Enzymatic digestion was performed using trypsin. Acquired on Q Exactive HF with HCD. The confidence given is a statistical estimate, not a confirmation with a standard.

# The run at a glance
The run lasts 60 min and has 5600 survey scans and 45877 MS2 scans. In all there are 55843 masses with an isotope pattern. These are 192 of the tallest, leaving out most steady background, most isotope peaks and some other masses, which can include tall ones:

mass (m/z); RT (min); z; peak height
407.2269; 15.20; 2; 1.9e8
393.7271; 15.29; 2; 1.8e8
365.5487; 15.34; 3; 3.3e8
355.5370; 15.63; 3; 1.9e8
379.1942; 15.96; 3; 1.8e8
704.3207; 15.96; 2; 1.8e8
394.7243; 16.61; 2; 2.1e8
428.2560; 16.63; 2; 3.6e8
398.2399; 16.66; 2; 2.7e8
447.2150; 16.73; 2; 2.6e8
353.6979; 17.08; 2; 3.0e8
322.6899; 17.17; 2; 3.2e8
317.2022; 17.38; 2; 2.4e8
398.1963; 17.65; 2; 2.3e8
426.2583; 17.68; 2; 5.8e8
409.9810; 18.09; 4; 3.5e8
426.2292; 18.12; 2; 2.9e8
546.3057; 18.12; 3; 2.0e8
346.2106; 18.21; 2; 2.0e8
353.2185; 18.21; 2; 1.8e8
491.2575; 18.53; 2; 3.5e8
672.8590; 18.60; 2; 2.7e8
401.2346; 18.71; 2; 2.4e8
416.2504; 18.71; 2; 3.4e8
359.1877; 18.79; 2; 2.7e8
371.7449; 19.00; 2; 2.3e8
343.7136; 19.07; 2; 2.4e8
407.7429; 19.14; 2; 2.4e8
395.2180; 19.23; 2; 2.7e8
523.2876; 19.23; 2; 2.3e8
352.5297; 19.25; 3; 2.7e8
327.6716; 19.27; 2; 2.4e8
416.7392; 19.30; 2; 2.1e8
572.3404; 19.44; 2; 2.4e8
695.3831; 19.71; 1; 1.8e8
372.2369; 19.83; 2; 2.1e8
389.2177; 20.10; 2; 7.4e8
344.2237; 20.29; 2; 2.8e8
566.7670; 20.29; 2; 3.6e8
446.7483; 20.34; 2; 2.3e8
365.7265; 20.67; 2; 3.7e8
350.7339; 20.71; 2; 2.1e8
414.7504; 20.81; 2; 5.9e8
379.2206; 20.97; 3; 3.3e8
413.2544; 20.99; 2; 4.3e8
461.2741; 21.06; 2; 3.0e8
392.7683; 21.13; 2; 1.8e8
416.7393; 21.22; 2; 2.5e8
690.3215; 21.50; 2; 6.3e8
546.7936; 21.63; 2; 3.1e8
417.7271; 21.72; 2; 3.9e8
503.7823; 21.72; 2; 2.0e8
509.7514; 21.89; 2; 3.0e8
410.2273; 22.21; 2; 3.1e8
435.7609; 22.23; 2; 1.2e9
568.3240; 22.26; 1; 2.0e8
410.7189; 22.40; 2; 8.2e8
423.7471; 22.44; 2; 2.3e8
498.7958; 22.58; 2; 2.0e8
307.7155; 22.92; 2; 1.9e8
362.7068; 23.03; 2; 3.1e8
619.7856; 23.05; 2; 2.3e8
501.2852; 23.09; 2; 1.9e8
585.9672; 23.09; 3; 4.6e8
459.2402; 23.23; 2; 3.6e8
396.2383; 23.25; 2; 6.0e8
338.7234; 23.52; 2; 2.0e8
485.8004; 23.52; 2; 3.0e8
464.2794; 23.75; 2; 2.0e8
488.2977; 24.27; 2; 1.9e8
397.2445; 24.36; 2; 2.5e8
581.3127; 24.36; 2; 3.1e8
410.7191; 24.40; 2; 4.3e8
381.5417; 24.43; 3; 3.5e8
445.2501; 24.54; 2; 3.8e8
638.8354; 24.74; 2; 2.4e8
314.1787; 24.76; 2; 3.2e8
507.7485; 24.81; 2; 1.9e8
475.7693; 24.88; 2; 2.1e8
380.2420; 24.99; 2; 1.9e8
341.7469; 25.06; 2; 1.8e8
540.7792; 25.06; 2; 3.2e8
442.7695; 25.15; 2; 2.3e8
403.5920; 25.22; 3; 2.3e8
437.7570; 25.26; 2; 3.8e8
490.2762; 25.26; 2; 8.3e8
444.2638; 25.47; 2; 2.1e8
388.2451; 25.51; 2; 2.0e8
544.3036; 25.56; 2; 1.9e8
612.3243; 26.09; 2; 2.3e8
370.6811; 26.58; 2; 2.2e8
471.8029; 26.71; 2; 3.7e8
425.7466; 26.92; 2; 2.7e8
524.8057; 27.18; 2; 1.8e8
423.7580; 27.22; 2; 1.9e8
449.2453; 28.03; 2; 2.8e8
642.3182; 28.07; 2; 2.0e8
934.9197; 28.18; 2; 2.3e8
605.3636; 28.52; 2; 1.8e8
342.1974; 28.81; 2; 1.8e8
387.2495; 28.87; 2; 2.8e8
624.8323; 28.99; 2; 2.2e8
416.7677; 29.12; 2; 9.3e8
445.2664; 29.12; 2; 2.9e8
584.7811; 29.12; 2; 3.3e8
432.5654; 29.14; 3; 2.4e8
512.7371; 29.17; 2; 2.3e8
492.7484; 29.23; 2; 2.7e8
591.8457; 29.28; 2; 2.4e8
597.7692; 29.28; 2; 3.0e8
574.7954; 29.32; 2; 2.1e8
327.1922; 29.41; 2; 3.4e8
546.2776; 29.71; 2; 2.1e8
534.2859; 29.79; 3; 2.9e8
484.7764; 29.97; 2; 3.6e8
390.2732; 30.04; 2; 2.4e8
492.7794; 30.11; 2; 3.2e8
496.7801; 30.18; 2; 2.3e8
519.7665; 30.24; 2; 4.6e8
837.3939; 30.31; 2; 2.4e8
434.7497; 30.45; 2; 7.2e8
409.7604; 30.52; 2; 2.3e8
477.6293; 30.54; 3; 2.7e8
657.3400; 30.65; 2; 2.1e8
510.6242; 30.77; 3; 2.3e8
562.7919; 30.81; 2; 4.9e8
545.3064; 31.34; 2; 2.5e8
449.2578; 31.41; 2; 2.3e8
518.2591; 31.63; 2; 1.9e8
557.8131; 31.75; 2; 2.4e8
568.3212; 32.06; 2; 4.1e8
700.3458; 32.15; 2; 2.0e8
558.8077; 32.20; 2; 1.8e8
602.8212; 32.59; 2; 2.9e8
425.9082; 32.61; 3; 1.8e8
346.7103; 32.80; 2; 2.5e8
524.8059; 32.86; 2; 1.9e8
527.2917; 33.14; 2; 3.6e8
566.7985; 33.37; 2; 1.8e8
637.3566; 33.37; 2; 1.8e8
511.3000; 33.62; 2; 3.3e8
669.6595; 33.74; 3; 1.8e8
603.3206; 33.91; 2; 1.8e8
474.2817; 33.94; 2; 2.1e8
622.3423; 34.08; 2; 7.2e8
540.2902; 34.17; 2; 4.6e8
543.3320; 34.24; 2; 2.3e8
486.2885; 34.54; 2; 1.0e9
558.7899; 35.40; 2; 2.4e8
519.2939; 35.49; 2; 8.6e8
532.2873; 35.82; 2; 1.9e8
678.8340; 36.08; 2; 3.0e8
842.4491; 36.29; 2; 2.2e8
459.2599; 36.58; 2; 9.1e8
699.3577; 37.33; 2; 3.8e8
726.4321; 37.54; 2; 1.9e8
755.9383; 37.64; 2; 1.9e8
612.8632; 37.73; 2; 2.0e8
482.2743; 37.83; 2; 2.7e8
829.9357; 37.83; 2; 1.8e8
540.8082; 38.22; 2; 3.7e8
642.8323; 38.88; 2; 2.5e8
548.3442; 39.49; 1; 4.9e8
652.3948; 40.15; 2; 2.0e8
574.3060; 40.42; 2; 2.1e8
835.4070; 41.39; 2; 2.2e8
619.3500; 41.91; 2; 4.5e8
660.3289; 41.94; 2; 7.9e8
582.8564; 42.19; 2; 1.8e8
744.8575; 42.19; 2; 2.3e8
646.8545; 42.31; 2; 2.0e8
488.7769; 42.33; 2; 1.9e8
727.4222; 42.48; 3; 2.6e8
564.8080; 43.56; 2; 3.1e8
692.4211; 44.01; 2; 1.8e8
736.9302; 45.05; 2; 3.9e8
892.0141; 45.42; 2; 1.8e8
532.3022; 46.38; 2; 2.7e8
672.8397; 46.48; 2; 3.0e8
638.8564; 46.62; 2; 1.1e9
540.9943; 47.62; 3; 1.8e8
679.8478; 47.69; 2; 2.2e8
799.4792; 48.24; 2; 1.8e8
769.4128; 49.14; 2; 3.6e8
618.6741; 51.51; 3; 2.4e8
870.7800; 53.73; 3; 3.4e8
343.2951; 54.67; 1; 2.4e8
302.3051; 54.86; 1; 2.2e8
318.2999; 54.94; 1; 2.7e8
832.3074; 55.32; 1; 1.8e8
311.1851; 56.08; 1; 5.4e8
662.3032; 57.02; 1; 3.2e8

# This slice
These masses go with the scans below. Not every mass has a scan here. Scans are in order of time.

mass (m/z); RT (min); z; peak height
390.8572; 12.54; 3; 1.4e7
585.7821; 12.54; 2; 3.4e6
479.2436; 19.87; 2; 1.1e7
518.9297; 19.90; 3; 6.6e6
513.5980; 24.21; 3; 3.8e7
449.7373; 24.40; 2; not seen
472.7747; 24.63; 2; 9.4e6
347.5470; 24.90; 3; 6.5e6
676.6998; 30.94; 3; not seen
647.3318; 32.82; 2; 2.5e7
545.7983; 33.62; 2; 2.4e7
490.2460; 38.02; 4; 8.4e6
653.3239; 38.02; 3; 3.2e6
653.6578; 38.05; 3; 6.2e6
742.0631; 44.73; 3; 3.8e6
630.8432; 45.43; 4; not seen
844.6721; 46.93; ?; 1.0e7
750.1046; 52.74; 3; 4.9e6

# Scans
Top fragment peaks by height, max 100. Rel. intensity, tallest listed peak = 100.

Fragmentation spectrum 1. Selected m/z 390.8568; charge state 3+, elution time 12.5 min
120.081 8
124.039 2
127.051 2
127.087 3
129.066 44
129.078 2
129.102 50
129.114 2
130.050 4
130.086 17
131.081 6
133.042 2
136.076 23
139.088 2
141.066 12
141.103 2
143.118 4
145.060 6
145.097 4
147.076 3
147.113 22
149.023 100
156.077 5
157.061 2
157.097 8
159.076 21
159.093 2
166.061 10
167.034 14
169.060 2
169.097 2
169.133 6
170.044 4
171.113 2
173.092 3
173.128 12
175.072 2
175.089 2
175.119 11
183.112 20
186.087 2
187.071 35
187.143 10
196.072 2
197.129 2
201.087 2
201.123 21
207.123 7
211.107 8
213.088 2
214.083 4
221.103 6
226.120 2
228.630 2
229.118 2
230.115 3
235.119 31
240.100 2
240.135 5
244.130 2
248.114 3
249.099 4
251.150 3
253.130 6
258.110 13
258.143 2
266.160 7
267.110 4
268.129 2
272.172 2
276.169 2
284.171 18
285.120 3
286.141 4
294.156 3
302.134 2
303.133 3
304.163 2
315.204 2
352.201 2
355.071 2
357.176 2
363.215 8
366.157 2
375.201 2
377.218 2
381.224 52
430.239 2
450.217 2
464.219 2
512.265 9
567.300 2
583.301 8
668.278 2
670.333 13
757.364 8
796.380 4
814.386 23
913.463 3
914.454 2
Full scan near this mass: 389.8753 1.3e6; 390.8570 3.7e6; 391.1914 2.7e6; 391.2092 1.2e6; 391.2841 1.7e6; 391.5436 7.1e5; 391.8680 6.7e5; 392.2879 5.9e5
Annotated peaks: b2 129.066 | y1-H2O 129.102 | y1-NH3 130.086 | y1 147.113 | internal VGS-H2O 226.120 | a3 230.115 | b3-H2O 240.100 | internal VGS 244.130 | b3 258.110 | y2-H2O 266.160 | internal GEV-H2O 268.129 | y2 284.171 | internal GEV 286.141 | b4 357.176 | y3-H2O 363.215 | internal MPH 366.157 | y3 381.224 | y4 512.265 | y5 583.301 | y6 670.333 | y7 757.364 | y8-H2O 796.380 | y8 814.386 | y9 913.463
Interpretation: AGEVGSSAMPHK (99%)

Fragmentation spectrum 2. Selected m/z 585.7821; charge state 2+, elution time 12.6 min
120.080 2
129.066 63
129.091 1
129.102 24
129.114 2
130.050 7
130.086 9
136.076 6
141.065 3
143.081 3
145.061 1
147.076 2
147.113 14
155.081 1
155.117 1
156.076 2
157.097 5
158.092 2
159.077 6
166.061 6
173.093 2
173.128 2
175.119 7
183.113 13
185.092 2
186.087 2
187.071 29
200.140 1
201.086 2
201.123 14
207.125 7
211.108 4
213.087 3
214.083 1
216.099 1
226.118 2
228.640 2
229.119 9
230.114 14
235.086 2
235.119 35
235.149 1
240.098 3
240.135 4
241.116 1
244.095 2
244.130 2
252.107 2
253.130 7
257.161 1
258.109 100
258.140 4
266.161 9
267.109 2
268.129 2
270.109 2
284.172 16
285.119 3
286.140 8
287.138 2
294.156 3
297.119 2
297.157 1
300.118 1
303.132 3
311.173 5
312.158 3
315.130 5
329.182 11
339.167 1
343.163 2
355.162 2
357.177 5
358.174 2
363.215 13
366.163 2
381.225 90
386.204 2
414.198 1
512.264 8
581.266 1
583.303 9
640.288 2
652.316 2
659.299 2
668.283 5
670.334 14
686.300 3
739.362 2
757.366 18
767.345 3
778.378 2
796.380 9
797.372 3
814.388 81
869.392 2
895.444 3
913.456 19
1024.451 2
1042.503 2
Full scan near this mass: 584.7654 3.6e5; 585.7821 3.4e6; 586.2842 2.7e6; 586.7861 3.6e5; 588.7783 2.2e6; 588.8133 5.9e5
The same neutral mass as scan 1, at another charge and at about the same time. The peaks in common include scan 1's y2, y3, y4, y5, y6, y7, y8 and y9.
Annotated peaks: b2 129.066 | y1-H2O 129.102 | y1-NH3 130.086 | internal SA-H2O 141.065 | internal GS 145.061 | y1 147.113 | internal VG 157.097 | internal SA 159.077 | internal GE 187.071 | internal EV-CO 201.123 | internal PH-CO 207.125 | internal EV-H2O 211.108 | internal VGS-H2O 226.118 | internal EV 229.119 | a3 230.114 | internal PH 235.119 | b3-H2O 240.098 | internal VGS 244.130 | b3 258.109 | y2-H2O 266.161 | internal GEV-H2O 268.129 | y2 284.172 | internal GEV 286.140 | internal GSSA 303.132 | a4 329.182 | b4-H2O 339.167 | internal GEVG 343.163 | b4 357.177 | y3-H2O 363.215 | y3 381.225 | a5 386.204 | b5 414.198 | y4 512.264 | y5 583.303 | b8 659.299 | y6 670.334 | y7-H2O 739.362 | y7 757.366 | y8-H2O 796.380 | y8 814.388 | y9-H2O 895.444 | y9 913.456 | b11 1024.451 | y10 1042.503
Interpretation: AGEVGSSAMPHK (99%)

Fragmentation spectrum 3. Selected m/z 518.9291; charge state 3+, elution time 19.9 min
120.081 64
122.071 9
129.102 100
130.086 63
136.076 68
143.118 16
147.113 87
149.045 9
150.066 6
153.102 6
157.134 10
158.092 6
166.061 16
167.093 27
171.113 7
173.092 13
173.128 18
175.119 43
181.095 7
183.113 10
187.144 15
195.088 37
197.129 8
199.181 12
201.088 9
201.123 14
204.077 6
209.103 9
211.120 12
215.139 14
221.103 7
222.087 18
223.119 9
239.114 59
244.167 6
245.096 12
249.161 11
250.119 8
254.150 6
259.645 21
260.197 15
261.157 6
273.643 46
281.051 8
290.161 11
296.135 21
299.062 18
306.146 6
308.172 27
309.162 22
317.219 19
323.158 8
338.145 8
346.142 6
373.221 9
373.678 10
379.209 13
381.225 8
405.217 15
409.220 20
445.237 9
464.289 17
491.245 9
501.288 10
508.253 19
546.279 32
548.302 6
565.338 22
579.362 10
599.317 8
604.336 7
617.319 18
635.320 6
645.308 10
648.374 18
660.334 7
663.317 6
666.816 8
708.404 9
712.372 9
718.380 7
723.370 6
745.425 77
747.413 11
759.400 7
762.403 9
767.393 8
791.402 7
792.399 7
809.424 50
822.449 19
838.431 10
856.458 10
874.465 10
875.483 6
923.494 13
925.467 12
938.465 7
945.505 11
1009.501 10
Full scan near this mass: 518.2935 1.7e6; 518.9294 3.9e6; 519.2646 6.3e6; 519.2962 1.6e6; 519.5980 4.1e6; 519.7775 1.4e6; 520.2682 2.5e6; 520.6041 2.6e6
Annotated peaks: imm F 120.081 | y1-H2O 129.102 | y1-NH3 130.086 | y1 147.113 | a2 211.120 | b2-H2O 221.103 | b2 239.114 | y2 260.197 | b5(2+) 273.643 | b3 296.135 | internal TFG 306.146 | internal HGI 308.172 | b6(2+) 309.162 | y3 317.219 | internal HAE 338.145 | internal PM(+15.99)T 346.142 | internal GIHA 379.209 | a4 381.225 | y7(2+) 405.217 | b4 409.220 | y4 464.289 | b5 546.279 | y5 565.338 | b6 617.319 | y6-CH4SO 648.374 | internal PM(+15.99)TFGL 663.317 | y6 712.372 | y7-CH4SO 745.425 | y7-NH3 792.399 | y7 809.424 | y8-CH4SO 874.465 | y8 938.465 | y9-CH4SO 945.505 | y9 1009.501
Interpretation: THGIHAEPM(+15.99)TFGLK (99%)

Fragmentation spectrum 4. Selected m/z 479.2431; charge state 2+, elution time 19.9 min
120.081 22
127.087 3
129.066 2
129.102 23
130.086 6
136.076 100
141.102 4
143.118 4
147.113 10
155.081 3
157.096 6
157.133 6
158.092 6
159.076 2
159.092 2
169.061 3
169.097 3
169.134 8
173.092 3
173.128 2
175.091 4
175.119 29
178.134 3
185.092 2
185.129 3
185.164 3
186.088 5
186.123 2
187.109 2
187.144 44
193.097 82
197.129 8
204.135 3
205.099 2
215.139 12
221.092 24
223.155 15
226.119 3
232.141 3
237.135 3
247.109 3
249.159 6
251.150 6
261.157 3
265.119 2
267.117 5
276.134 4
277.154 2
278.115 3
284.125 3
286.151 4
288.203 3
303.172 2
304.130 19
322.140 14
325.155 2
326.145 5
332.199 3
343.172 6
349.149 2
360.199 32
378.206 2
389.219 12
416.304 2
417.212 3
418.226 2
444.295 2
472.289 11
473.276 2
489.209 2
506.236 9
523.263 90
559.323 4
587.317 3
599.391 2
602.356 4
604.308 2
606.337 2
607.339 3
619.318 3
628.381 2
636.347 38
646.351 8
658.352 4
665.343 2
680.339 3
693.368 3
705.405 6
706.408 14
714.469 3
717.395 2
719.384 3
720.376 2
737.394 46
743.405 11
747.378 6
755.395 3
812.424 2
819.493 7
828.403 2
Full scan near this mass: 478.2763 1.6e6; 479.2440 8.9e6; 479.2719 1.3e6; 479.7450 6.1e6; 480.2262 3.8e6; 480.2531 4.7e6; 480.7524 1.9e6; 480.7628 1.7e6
Annotated peaks: imm Y 136.076 | y1-NH3 158.092 | y1 175.119 | internal GQ 186.088 | internal TL-CO 187.144 | a2 193.097 | internal TL-H2O 197.129 | internal TL 215.139 | b2 221.092 | internal YT-H2O 247.109 | internal LY-CO 249.159 | internal YT 265.119 | internal LY 277.154 | y2-NH3 286.151 | b3-H2O 304.130 | b3 322.140 | y3-NH3 343.172 | internal YGQ 349.149 | y3 360.199 | internal YTL 378.206 | b4-H2O 417.212 | y4-NH3 506.236 | y4 523.263 | y5-NH3 619.318 | y5 636.347 | y6-H2O 719.384 | y6 737.394
Interpretation: GYTLYGQR (99%)

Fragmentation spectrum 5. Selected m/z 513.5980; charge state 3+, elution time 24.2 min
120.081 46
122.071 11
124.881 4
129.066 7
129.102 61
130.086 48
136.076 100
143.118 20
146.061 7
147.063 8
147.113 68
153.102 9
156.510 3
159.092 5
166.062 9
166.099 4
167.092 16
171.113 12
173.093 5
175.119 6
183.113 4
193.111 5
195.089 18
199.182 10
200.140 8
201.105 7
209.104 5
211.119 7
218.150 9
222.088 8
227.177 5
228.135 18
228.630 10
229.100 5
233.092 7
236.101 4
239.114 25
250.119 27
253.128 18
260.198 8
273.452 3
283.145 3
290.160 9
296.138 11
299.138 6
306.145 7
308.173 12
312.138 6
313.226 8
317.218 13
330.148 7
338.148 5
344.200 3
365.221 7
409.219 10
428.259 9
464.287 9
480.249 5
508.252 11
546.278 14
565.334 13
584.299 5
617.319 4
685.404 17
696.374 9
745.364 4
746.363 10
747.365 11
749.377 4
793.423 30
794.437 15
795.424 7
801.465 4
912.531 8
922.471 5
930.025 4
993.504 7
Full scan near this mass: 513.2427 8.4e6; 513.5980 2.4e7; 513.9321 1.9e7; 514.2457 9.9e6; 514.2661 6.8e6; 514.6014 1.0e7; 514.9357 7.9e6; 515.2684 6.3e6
Against scan 3, the neutral mass is about 15.99 Da lighter. The peaks in common include scan 3's b4, b5, b6, y1, y2, y3, y4 and y5. Moved by the same mass: scan 3's y6 to 696.374, y7 to 793.423, y8 to 922.471, y9 to 993.504.
Annotated peaks: imm F 120.081 | y1-H2O 129.102 | y1-NH3 130.086 | y1 147.113 | a2 211.119 | b2 239.114 | y2 260.198 | b3 296.138 | internal TFG 306.145 | internal HGI 308.173 | internal PMT-H2O 312.138 | y3 317.218 | internal PMT 330.148 | internal HAE 338.148 | b4 409.219 | y4 464.287 | b5 546.278 | y5 565.334 | b6 617.319 | y6 696.374 | b7 746.363 | y7 793.423 | y8 922.471 | y9 993.504
Interpretation: THGIHAEPMTFGLK (99%)

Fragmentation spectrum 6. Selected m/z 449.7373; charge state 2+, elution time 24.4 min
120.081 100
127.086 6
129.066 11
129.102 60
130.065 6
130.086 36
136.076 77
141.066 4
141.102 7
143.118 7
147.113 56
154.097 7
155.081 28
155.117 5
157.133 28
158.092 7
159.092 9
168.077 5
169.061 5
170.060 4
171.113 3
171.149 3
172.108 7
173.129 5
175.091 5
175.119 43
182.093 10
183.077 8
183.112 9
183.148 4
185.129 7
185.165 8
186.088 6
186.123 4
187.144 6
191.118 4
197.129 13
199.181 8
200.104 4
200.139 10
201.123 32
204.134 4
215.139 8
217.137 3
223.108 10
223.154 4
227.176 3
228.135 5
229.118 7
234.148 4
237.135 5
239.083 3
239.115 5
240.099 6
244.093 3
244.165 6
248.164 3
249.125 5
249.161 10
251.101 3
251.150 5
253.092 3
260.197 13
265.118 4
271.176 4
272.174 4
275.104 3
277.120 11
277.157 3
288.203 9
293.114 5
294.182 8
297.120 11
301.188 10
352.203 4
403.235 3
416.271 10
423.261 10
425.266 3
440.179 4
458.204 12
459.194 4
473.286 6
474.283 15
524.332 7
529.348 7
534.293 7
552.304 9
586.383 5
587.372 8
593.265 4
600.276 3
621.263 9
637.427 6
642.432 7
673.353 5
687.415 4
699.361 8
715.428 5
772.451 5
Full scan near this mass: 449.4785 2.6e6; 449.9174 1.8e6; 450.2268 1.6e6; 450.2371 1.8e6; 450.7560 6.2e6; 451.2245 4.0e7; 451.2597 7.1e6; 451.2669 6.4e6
Annotated peaks: imm F 120.081 | y1-H2O 129.102 | y1-NH3 130.086 | imm Y 136.076 | y1 147.113 | a2 172.108 | b2-H2O 182.093 | b2-NH3 183.077 | b2 200.104 | y2 260.197 | y3 423.261 | internal FEY 440.179 | b4-H2O 458.204 | y4-H2O 534.293 | y4 552.304 | b5-H2O 621.263
Interpretation: QAFEYLK (85%)

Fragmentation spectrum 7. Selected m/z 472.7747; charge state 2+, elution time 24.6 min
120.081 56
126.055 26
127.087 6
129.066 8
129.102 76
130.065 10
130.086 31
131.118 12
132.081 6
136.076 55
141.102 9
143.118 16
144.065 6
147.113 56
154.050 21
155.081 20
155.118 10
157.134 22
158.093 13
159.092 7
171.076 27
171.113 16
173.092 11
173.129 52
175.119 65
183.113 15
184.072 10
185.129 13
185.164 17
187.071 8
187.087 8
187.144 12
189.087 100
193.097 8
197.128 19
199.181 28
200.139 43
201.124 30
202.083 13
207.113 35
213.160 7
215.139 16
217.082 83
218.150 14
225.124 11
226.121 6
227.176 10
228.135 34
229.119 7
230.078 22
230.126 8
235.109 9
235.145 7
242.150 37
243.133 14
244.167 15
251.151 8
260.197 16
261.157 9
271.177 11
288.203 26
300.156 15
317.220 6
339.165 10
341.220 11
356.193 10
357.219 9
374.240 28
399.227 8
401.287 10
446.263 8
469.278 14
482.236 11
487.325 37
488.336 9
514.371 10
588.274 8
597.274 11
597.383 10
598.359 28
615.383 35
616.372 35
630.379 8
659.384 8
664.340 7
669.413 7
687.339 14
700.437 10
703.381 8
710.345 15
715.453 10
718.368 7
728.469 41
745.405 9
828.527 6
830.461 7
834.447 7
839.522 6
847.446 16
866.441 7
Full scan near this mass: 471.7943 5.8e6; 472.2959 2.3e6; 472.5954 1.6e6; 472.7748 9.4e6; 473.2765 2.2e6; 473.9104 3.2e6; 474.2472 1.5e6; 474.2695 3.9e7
Annotated peaks: y1-H2O 129.102 | y1-NH3 130.086 | y1 147.113 | a2 189.087 | b2 217.082 | y4(2+) 244.167 | y2 260.197 | internal LNI 341.220 | internal QLN 356.193 | y3 374.240 | internal IQLN 469.278 | y4 487.325 | y5-NH3 598.359 | y5 615.383 | y6 728.469
Interpretation: SEIQLNIK (99%)

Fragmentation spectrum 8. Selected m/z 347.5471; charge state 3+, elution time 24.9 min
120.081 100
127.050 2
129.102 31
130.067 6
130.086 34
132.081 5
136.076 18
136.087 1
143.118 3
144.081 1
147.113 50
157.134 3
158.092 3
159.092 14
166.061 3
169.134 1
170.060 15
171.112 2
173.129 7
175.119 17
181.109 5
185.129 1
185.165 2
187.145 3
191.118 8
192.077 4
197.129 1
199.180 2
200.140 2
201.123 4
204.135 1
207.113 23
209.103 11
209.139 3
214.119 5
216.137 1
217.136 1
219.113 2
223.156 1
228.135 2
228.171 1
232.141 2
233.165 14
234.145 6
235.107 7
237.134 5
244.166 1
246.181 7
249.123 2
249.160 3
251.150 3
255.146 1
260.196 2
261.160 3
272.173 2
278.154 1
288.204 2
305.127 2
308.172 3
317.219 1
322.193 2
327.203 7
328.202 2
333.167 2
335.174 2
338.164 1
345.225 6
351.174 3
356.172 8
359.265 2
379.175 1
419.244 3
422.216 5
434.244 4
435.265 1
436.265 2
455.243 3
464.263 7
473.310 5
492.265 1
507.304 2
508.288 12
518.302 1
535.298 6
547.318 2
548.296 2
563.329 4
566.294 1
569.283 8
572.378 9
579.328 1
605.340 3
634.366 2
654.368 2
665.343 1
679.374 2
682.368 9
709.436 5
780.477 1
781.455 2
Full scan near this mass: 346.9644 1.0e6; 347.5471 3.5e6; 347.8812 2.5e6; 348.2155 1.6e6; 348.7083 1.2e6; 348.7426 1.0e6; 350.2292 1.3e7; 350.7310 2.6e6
Annotated peaks: imm F 120.081 | y1-H2O 129.102 | y1-NH3 130.086 | y1 147.113 | y2-H2O 228.171 | a2 233.165 | y2 246.181 | b2 261.160 | internal AHV 308.172 | internal VNL 327.203 | internal FAH 356.172 | y3 359.265 | internal AHVN 422.216 | internal FAHV 455.243 | internal HVNL 464.263 | y4 473.310 | y5 572.378 | b6-NH3 665.343 | b6 682.368 | y6 709.436 | y7 780.477
Interpretation: IFAHVNLVK (99%)

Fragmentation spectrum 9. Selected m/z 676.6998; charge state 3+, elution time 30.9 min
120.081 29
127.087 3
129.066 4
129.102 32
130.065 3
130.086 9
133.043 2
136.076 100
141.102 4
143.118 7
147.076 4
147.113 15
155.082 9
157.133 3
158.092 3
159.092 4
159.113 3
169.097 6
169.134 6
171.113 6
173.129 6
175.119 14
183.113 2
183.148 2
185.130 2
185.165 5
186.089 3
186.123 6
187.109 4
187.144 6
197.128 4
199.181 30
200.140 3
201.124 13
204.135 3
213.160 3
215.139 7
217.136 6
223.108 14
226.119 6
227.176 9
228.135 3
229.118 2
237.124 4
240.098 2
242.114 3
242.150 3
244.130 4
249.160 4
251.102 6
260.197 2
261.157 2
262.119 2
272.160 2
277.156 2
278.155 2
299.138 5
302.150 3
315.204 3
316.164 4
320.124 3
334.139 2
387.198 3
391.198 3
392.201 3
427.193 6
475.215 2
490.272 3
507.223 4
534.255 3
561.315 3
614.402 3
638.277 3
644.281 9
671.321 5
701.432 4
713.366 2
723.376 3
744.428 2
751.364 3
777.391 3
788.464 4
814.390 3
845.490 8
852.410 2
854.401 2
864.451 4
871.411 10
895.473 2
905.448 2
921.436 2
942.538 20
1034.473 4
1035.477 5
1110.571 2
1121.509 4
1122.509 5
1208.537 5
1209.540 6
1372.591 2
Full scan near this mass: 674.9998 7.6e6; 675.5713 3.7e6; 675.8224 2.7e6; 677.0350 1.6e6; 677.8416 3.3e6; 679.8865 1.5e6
Annotated peaks: imm F 120.081 | y1-NH3 158.092 | a2 159.113 | b2-H2O 169.097 | y1 175.119 | b2 187.109 | b3-H2O 226.119 | b3 244.130 | b5 490.272 | y6 614.402 | y7 701.432 | y8 788.464 | y9 845.490 | y10 942.538
Interpretation: VSGVFVAPGSGQPGSSGAVVIR (90%)
Looks chimeric with: LLSSGKDYLTSYYSSYGGIHDNMK (4+, m/z 675.57): y1 147.113 | b2 227.176 | y2 278.155 | y4 507.223 | y5 644.281 | y7 814.390 | b8 864.451 | y8 871.411 | y9 1034.473 | y10 1121.509 | y11 1208.537

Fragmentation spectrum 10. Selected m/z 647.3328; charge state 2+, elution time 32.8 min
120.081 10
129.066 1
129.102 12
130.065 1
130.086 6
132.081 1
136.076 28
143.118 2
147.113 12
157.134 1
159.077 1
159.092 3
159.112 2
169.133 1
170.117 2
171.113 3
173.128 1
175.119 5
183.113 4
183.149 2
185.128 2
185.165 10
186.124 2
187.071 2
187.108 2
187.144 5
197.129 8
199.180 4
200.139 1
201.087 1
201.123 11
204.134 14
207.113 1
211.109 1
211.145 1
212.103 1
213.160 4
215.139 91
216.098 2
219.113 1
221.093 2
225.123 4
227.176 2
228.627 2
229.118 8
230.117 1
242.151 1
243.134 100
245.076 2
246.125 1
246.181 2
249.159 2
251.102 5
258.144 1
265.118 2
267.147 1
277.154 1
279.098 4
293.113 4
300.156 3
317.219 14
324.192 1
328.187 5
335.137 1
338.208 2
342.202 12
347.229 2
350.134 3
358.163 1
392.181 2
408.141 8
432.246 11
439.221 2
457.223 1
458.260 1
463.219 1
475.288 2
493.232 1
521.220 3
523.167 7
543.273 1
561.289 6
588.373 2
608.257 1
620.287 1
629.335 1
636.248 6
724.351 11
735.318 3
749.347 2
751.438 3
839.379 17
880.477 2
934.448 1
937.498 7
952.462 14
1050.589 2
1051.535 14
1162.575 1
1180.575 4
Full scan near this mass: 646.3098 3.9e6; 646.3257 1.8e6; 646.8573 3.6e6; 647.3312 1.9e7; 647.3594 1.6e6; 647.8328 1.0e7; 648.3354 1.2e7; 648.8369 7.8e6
Annotated peaks: y1-H2O 129.102 | y1-NH3 130.086 | imm Y 136.076 | internal LG-CO 143.118 | y1 147.113 | internal LG 171.113 | internal VL-CO 185.165 | y2-H2O 186.124 | y2-NH3 187.108 | internal EV-CO 201.123 | y2 204.134 | internal EV-H2O 211.109 | internal VL 213.160 | a2 215.139 | b2-H2O 225.123 | internal EV 229.118 | b2 243.134 | internal ED 245.076 | internal DY-CO 251.102 | internal YE-CO 265.118 | internal DY 279.098 | internal YE 293.113 | y3 317.219 | b3-H2O 324.192 | internal VLD 328.187 | b3 342.202 | internal EDL 358.163 | internal LDY 392.181 | internal DYE 408.141 | y4 432.246 | internal LDYE 521.220 | internal DYED 523.167 | y5-H2O 543.273 | y5 561.289 | y6 724.351 | y7 839.379 | y8-H2O 934.448 | y8 952.462 | y9 1051.535 | y10 1180.575
Interpretation: IEVLDYEDLGK (99%)

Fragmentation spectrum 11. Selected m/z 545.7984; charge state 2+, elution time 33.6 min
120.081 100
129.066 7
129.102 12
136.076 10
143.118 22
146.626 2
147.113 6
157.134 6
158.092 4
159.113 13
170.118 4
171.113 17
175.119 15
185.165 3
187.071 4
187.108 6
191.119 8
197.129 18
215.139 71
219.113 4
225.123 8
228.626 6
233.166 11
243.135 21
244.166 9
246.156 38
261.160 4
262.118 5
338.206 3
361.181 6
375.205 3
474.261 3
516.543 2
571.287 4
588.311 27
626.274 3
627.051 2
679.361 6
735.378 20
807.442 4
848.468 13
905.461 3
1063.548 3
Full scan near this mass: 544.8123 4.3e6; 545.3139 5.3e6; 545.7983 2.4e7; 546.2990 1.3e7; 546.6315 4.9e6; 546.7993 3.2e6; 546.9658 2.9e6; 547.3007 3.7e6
Annotated peaks: imm F 120.081 | y1-NH3 158.092 | y1 175.119 | internal DA 187.071 | a2 215.139 | b2-H2O 225.123 | internal LF-CO 233.166 | b2 243.135 | y2 246.156 | internal LF 261.160 | internal FN 262.118 | b3-H2O 338.206 | y3 361.181 | internal LFN 375.205 | y4 474.261 | y5-NH3 571.287 | y5 588.311 | y6 735.378 | y7 848.468
Interpretation: EILFNIDAR (99%)

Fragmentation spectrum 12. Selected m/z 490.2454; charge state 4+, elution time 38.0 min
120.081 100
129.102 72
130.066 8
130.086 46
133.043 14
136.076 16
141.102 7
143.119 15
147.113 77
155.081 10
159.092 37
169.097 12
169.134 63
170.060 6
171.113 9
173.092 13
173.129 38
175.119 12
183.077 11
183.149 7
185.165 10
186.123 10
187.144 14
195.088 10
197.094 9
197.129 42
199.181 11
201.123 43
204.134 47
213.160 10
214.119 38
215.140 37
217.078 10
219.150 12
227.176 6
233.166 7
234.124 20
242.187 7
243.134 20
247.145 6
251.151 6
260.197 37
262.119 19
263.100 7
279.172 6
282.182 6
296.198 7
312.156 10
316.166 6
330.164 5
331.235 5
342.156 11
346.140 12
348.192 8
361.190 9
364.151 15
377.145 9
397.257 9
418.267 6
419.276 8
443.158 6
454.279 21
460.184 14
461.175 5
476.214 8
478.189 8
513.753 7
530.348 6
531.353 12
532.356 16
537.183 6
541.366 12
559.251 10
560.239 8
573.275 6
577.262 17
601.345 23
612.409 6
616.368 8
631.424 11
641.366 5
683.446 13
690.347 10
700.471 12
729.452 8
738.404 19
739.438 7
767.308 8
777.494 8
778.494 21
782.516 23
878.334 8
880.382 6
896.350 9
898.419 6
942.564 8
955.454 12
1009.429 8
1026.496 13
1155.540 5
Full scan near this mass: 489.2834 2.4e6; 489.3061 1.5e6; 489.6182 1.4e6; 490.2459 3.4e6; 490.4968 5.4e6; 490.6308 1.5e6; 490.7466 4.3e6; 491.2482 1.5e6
Annotated peaks: imm F 120.081 | y1-H2O 129.102 | y1-NH3 130.086 | imm C(cam) 133.043 | y1 147.113 | a2 186.123 | b2-NH3 197.094 | y5(3+) 201.123 | b2 214.119 | y2-H2O 242.187 | y2 260.197 | internal DTL-H2O 312.156 | internal DTL 330.164 | internal HFG 342.156 | internal FDT-H2O 346.140 | b3 361.190 | internal FDT 364.151 | internal NFD 377.145 | y3 397.257 | y4 454.279 | b4 476.214 | y9(2+) 513.753 | b5-H2O 559.251 | b5-NH3 560.239 | b5 577.262 | y5 601.345 | b6 690.347 | y6 738.404 | y8 955.454 | y9 1026.496 | y10 1155.540
Interpretation: VNFDTLLEAGC(+57.02)HFGHLK (99%)

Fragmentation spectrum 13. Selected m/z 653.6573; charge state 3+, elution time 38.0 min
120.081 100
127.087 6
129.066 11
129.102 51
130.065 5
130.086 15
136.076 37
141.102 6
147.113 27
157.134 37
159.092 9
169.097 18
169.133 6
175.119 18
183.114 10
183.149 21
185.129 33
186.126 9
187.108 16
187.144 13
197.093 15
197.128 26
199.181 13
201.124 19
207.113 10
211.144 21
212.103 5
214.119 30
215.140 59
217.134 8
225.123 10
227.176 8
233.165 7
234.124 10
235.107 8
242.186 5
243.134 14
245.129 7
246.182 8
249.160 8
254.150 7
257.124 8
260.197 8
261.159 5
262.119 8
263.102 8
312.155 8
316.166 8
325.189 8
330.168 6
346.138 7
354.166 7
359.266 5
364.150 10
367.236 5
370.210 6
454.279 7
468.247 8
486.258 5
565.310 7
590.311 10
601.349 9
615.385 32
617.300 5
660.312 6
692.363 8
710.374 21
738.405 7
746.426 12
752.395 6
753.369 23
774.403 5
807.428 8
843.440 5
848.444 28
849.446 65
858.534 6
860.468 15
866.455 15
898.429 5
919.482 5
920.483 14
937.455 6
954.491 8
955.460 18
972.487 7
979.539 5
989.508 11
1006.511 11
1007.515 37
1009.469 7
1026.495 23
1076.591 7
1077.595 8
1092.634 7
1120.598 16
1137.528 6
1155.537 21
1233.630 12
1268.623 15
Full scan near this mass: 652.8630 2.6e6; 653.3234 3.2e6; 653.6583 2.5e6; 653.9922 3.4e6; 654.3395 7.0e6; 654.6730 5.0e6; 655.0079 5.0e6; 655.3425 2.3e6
Annotated peaks: imm F 120.081 | y1-H2O 129.102 | y1-NH3 130.086 | y1 147.113 | a2 186.126 | b2-NH3 197.093 | b2 214.119 | y2-H2O 242.186 | y2 260.197 | internal DTL-H2O 312.155 | internal DTL 330.168 | internal FDT-H2O 346.138 | internal FDT 364.150 | y4 454.279 | y5 601.349 | y6 738.405 | y7 898.429 | y8 955.460 | y9-NH3 1009.469 | y9 1026.495 | y10-H2O 1137.528 | y10 1155.537 | y11 1268.623
Interpretation: VNFDTLLEAGC(+57.02)HFGHLK selected as M+1 (99%)

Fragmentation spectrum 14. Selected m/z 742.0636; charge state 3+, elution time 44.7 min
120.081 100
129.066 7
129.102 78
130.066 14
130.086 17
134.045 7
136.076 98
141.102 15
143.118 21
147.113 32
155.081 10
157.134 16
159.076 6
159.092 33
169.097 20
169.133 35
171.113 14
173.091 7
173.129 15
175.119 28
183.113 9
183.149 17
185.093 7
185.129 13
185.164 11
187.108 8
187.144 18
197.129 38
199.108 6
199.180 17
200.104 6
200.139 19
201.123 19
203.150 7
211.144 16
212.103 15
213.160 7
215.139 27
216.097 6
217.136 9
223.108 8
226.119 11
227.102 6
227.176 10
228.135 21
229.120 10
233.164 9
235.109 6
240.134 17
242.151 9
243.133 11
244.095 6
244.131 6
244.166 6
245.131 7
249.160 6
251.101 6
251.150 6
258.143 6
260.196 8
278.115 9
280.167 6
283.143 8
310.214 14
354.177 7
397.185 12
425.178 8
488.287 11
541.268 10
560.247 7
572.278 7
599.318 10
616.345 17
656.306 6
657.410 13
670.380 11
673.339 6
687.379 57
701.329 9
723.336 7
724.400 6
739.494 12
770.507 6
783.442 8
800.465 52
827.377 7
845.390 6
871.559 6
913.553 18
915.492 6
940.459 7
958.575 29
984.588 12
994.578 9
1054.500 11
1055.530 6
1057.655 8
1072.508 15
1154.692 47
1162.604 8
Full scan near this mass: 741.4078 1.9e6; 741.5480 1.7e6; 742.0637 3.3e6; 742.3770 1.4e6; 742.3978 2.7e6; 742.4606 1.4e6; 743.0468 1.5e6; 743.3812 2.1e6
Annotated peaks: imm F 120.081 | y1-H2O 129.102 | y1-NH3 130.086 | imm Y 136.076 | y1 147.113 | internal GGP 212.103 | internal GPA 226.119 | internal IGG 228.135 | internal PAA 240.134 | y2 260.196 | b3 278.115 | internal GGPA 283.143 | a4 397.185 | b4 425.178 | y4 488.287 | y5-NH3 599.318 | y5 616.345 | a6 673.339 | y6 687.379 | b6 701.329 | y7-NH3 783.442 | y7 800.465 | b8-H2O 827.377 | b8 845.390 | y8 913.553 | b9-H2O 940.459 | y9 984.588 | b11-H2O 1054.500 | b11 1072.508
Interpretation: YGGFYLGSIGGPAAILAQNNIK (99%)

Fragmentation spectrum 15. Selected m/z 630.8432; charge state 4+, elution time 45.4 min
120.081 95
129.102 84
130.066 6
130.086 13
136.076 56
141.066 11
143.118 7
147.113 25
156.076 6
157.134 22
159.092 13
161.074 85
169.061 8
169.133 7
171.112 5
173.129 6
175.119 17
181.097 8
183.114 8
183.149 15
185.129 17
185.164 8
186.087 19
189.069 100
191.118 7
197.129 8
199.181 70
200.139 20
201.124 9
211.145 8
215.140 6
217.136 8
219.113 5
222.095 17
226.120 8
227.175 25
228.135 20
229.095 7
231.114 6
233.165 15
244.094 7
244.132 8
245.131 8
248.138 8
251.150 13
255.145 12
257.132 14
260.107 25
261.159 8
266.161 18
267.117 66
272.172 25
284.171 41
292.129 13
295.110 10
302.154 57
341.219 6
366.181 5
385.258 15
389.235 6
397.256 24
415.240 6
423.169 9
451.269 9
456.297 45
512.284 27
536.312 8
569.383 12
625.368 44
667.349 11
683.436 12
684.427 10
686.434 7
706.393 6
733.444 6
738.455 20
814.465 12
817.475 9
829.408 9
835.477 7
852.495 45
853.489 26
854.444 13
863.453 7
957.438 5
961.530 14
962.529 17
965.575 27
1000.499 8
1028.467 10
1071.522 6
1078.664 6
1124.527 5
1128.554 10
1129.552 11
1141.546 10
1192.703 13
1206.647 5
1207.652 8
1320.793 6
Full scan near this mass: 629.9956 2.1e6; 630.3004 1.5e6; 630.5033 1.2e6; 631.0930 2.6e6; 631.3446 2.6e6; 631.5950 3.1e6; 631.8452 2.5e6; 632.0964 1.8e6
Annotated peaks: y1-H2O 129.102 | y1-NH3 130.086 | y1 147.113 | a2 161.074 | b2 189.069 | y2-H2O 266.161 | y2 284.171 | b3 302.154 | internal NIL 341.219 | y3 397.256 | b4 415.240 | y4 512.284 | y5 625.368 | y6 738.455 | y7 852.495 | y8 965.575 | y9 1078.664 | y10 1192.703 | y11 1320.793
Interpretation: GMLIANNEEDLKNILNIIDIHK (99%)
Looks chimeric with: MYQFLDKFMNIALPR (3+, m/z 629.66): y1 175.119 | y2 272.172 | b2 295.110 | y3 385.258 | b3 423.169 | y4 456.297 | y7 814.465 | y8 961.530

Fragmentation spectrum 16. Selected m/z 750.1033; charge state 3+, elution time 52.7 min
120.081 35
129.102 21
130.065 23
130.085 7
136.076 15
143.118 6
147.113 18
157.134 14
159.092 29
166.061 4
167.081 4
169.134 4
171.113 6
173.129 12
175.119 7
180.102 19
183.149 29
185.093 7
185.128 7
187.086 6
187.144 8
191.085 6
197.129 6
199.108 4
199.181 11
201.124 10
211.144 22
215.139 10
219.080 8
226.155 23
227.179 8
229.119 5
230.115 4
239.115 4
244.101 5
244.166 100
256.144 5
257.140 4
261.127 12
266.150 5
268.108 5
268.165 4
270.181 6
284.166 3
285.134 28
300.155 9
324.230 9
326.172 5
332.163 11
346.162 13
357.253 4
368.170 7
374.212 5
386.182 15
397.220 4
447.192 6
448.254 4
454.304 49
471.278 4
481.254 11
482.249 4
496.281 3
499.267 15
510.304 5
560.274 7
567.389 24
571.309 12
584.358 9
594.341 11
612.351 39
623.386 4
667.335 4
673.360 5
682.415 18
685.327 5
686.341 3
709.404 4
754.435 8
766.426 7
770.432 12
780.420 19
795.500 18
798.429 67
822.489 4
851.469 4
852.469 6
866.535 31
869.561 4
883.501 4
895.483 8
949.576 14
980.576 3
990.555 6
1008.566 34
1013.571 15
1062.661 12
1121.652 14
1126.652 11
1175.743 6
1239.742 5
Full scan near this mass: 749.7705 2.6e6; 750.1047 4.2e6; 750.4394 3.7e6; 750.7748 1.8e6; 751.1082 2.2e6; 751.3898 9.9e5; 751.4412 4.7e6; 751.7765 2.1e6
Annotated peaks: imm F 120.081 | y1-H2O 129.102 | y1-NH3 130.085 | y1 147.113 | internal AL-CO 157.134 | imm W 159.092 | internal PI-CO 183.149 | internal AL 185.128 | internal TI-CO 187.144 | internal M(+15.99)A-CO 191.085 | internal TI-H2O 197.129 | internal LD-CO 201.124 | internal PI 211.144 | internal TI 215.139 | internal M(+15.99)A 219.080 | y2-H2O 226.155 | internal LD 229.119 | internal HT 239.115 | y2 244.166 | a2 257.140 | internal LM(+15.99) 261.127 | b2 285.134 | internal ALD 300.155 | internal PII 324.230 | internal DLP 326.172 | internal LM(+15.99)A 332.163 | y3 357.253 | b3-H2O 368.170 | internal ILM(+15.99) 374.212 | b3 386.182 | internal M(+15.99)ALD 447.192 | y4 454.304 | b4-H2O 481.254 | b4 499.267 | y5 567.389 | a5 584.358 | b5-H2O 594.341 | b5 612.351 | y6 682.415 | a6 770.432 | b6-H2O 780.420 | y7 795.500 | b6 798.429 | y8 866.535 | b7 895.483 | y9-CH4SO 949.576 | a8 980.576 | b8-H2O 990.555 | b8 1008.566 | y9 1013.571 | y10-CH4SO 1062.661 | b9 1121.652 | y10 1126.652 | y11-CH4SO 1175.743 | y11 1239.742
Interpretation: FHTIIWPIILM(+15.99)ALDLPLPK selected as M+1 (99%)

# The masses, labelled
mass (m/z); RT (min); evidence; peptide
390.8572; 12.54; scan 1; AGEVGSSAMPHK
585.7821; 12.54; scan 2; AGEVGSSAMPHK
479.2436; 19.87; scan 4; GYTLYGQR
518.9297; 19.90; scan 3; THGIHAEPM(+15.99)TFGLK
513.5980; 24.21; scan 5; THGIHAEPMTFGLK
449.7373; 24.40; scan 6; QAFEYLK
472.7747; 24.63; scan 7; SEIQLNIK
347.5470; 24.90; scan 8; IFAHVNLVK
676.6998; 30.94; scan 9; VSGVFVAPGSGQPGSSGAVVIR
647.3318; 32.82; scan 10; IEVLDYEDLGK
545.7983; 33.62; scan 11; EILFNIDAR
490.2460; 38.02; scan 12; VNFDTLLEAGC(+57.02)HFGHLK
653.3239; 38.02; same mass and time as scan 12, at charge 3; VNFDTLLEAGC(+57.02)HFGHLK
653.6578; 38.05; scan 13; VNFDTLLEAGC(+57.02)HFGHLK selected as M+1
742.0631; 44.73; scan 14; YGGFYLGSIGGPAAILAQNNIK
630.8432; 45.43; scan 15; GMLIANNEEDLKNILNIIDIHK
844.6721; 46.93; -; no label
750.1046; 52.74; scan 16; FHTIIWPIILM(+15.99)ALDLPLPK selected as M+1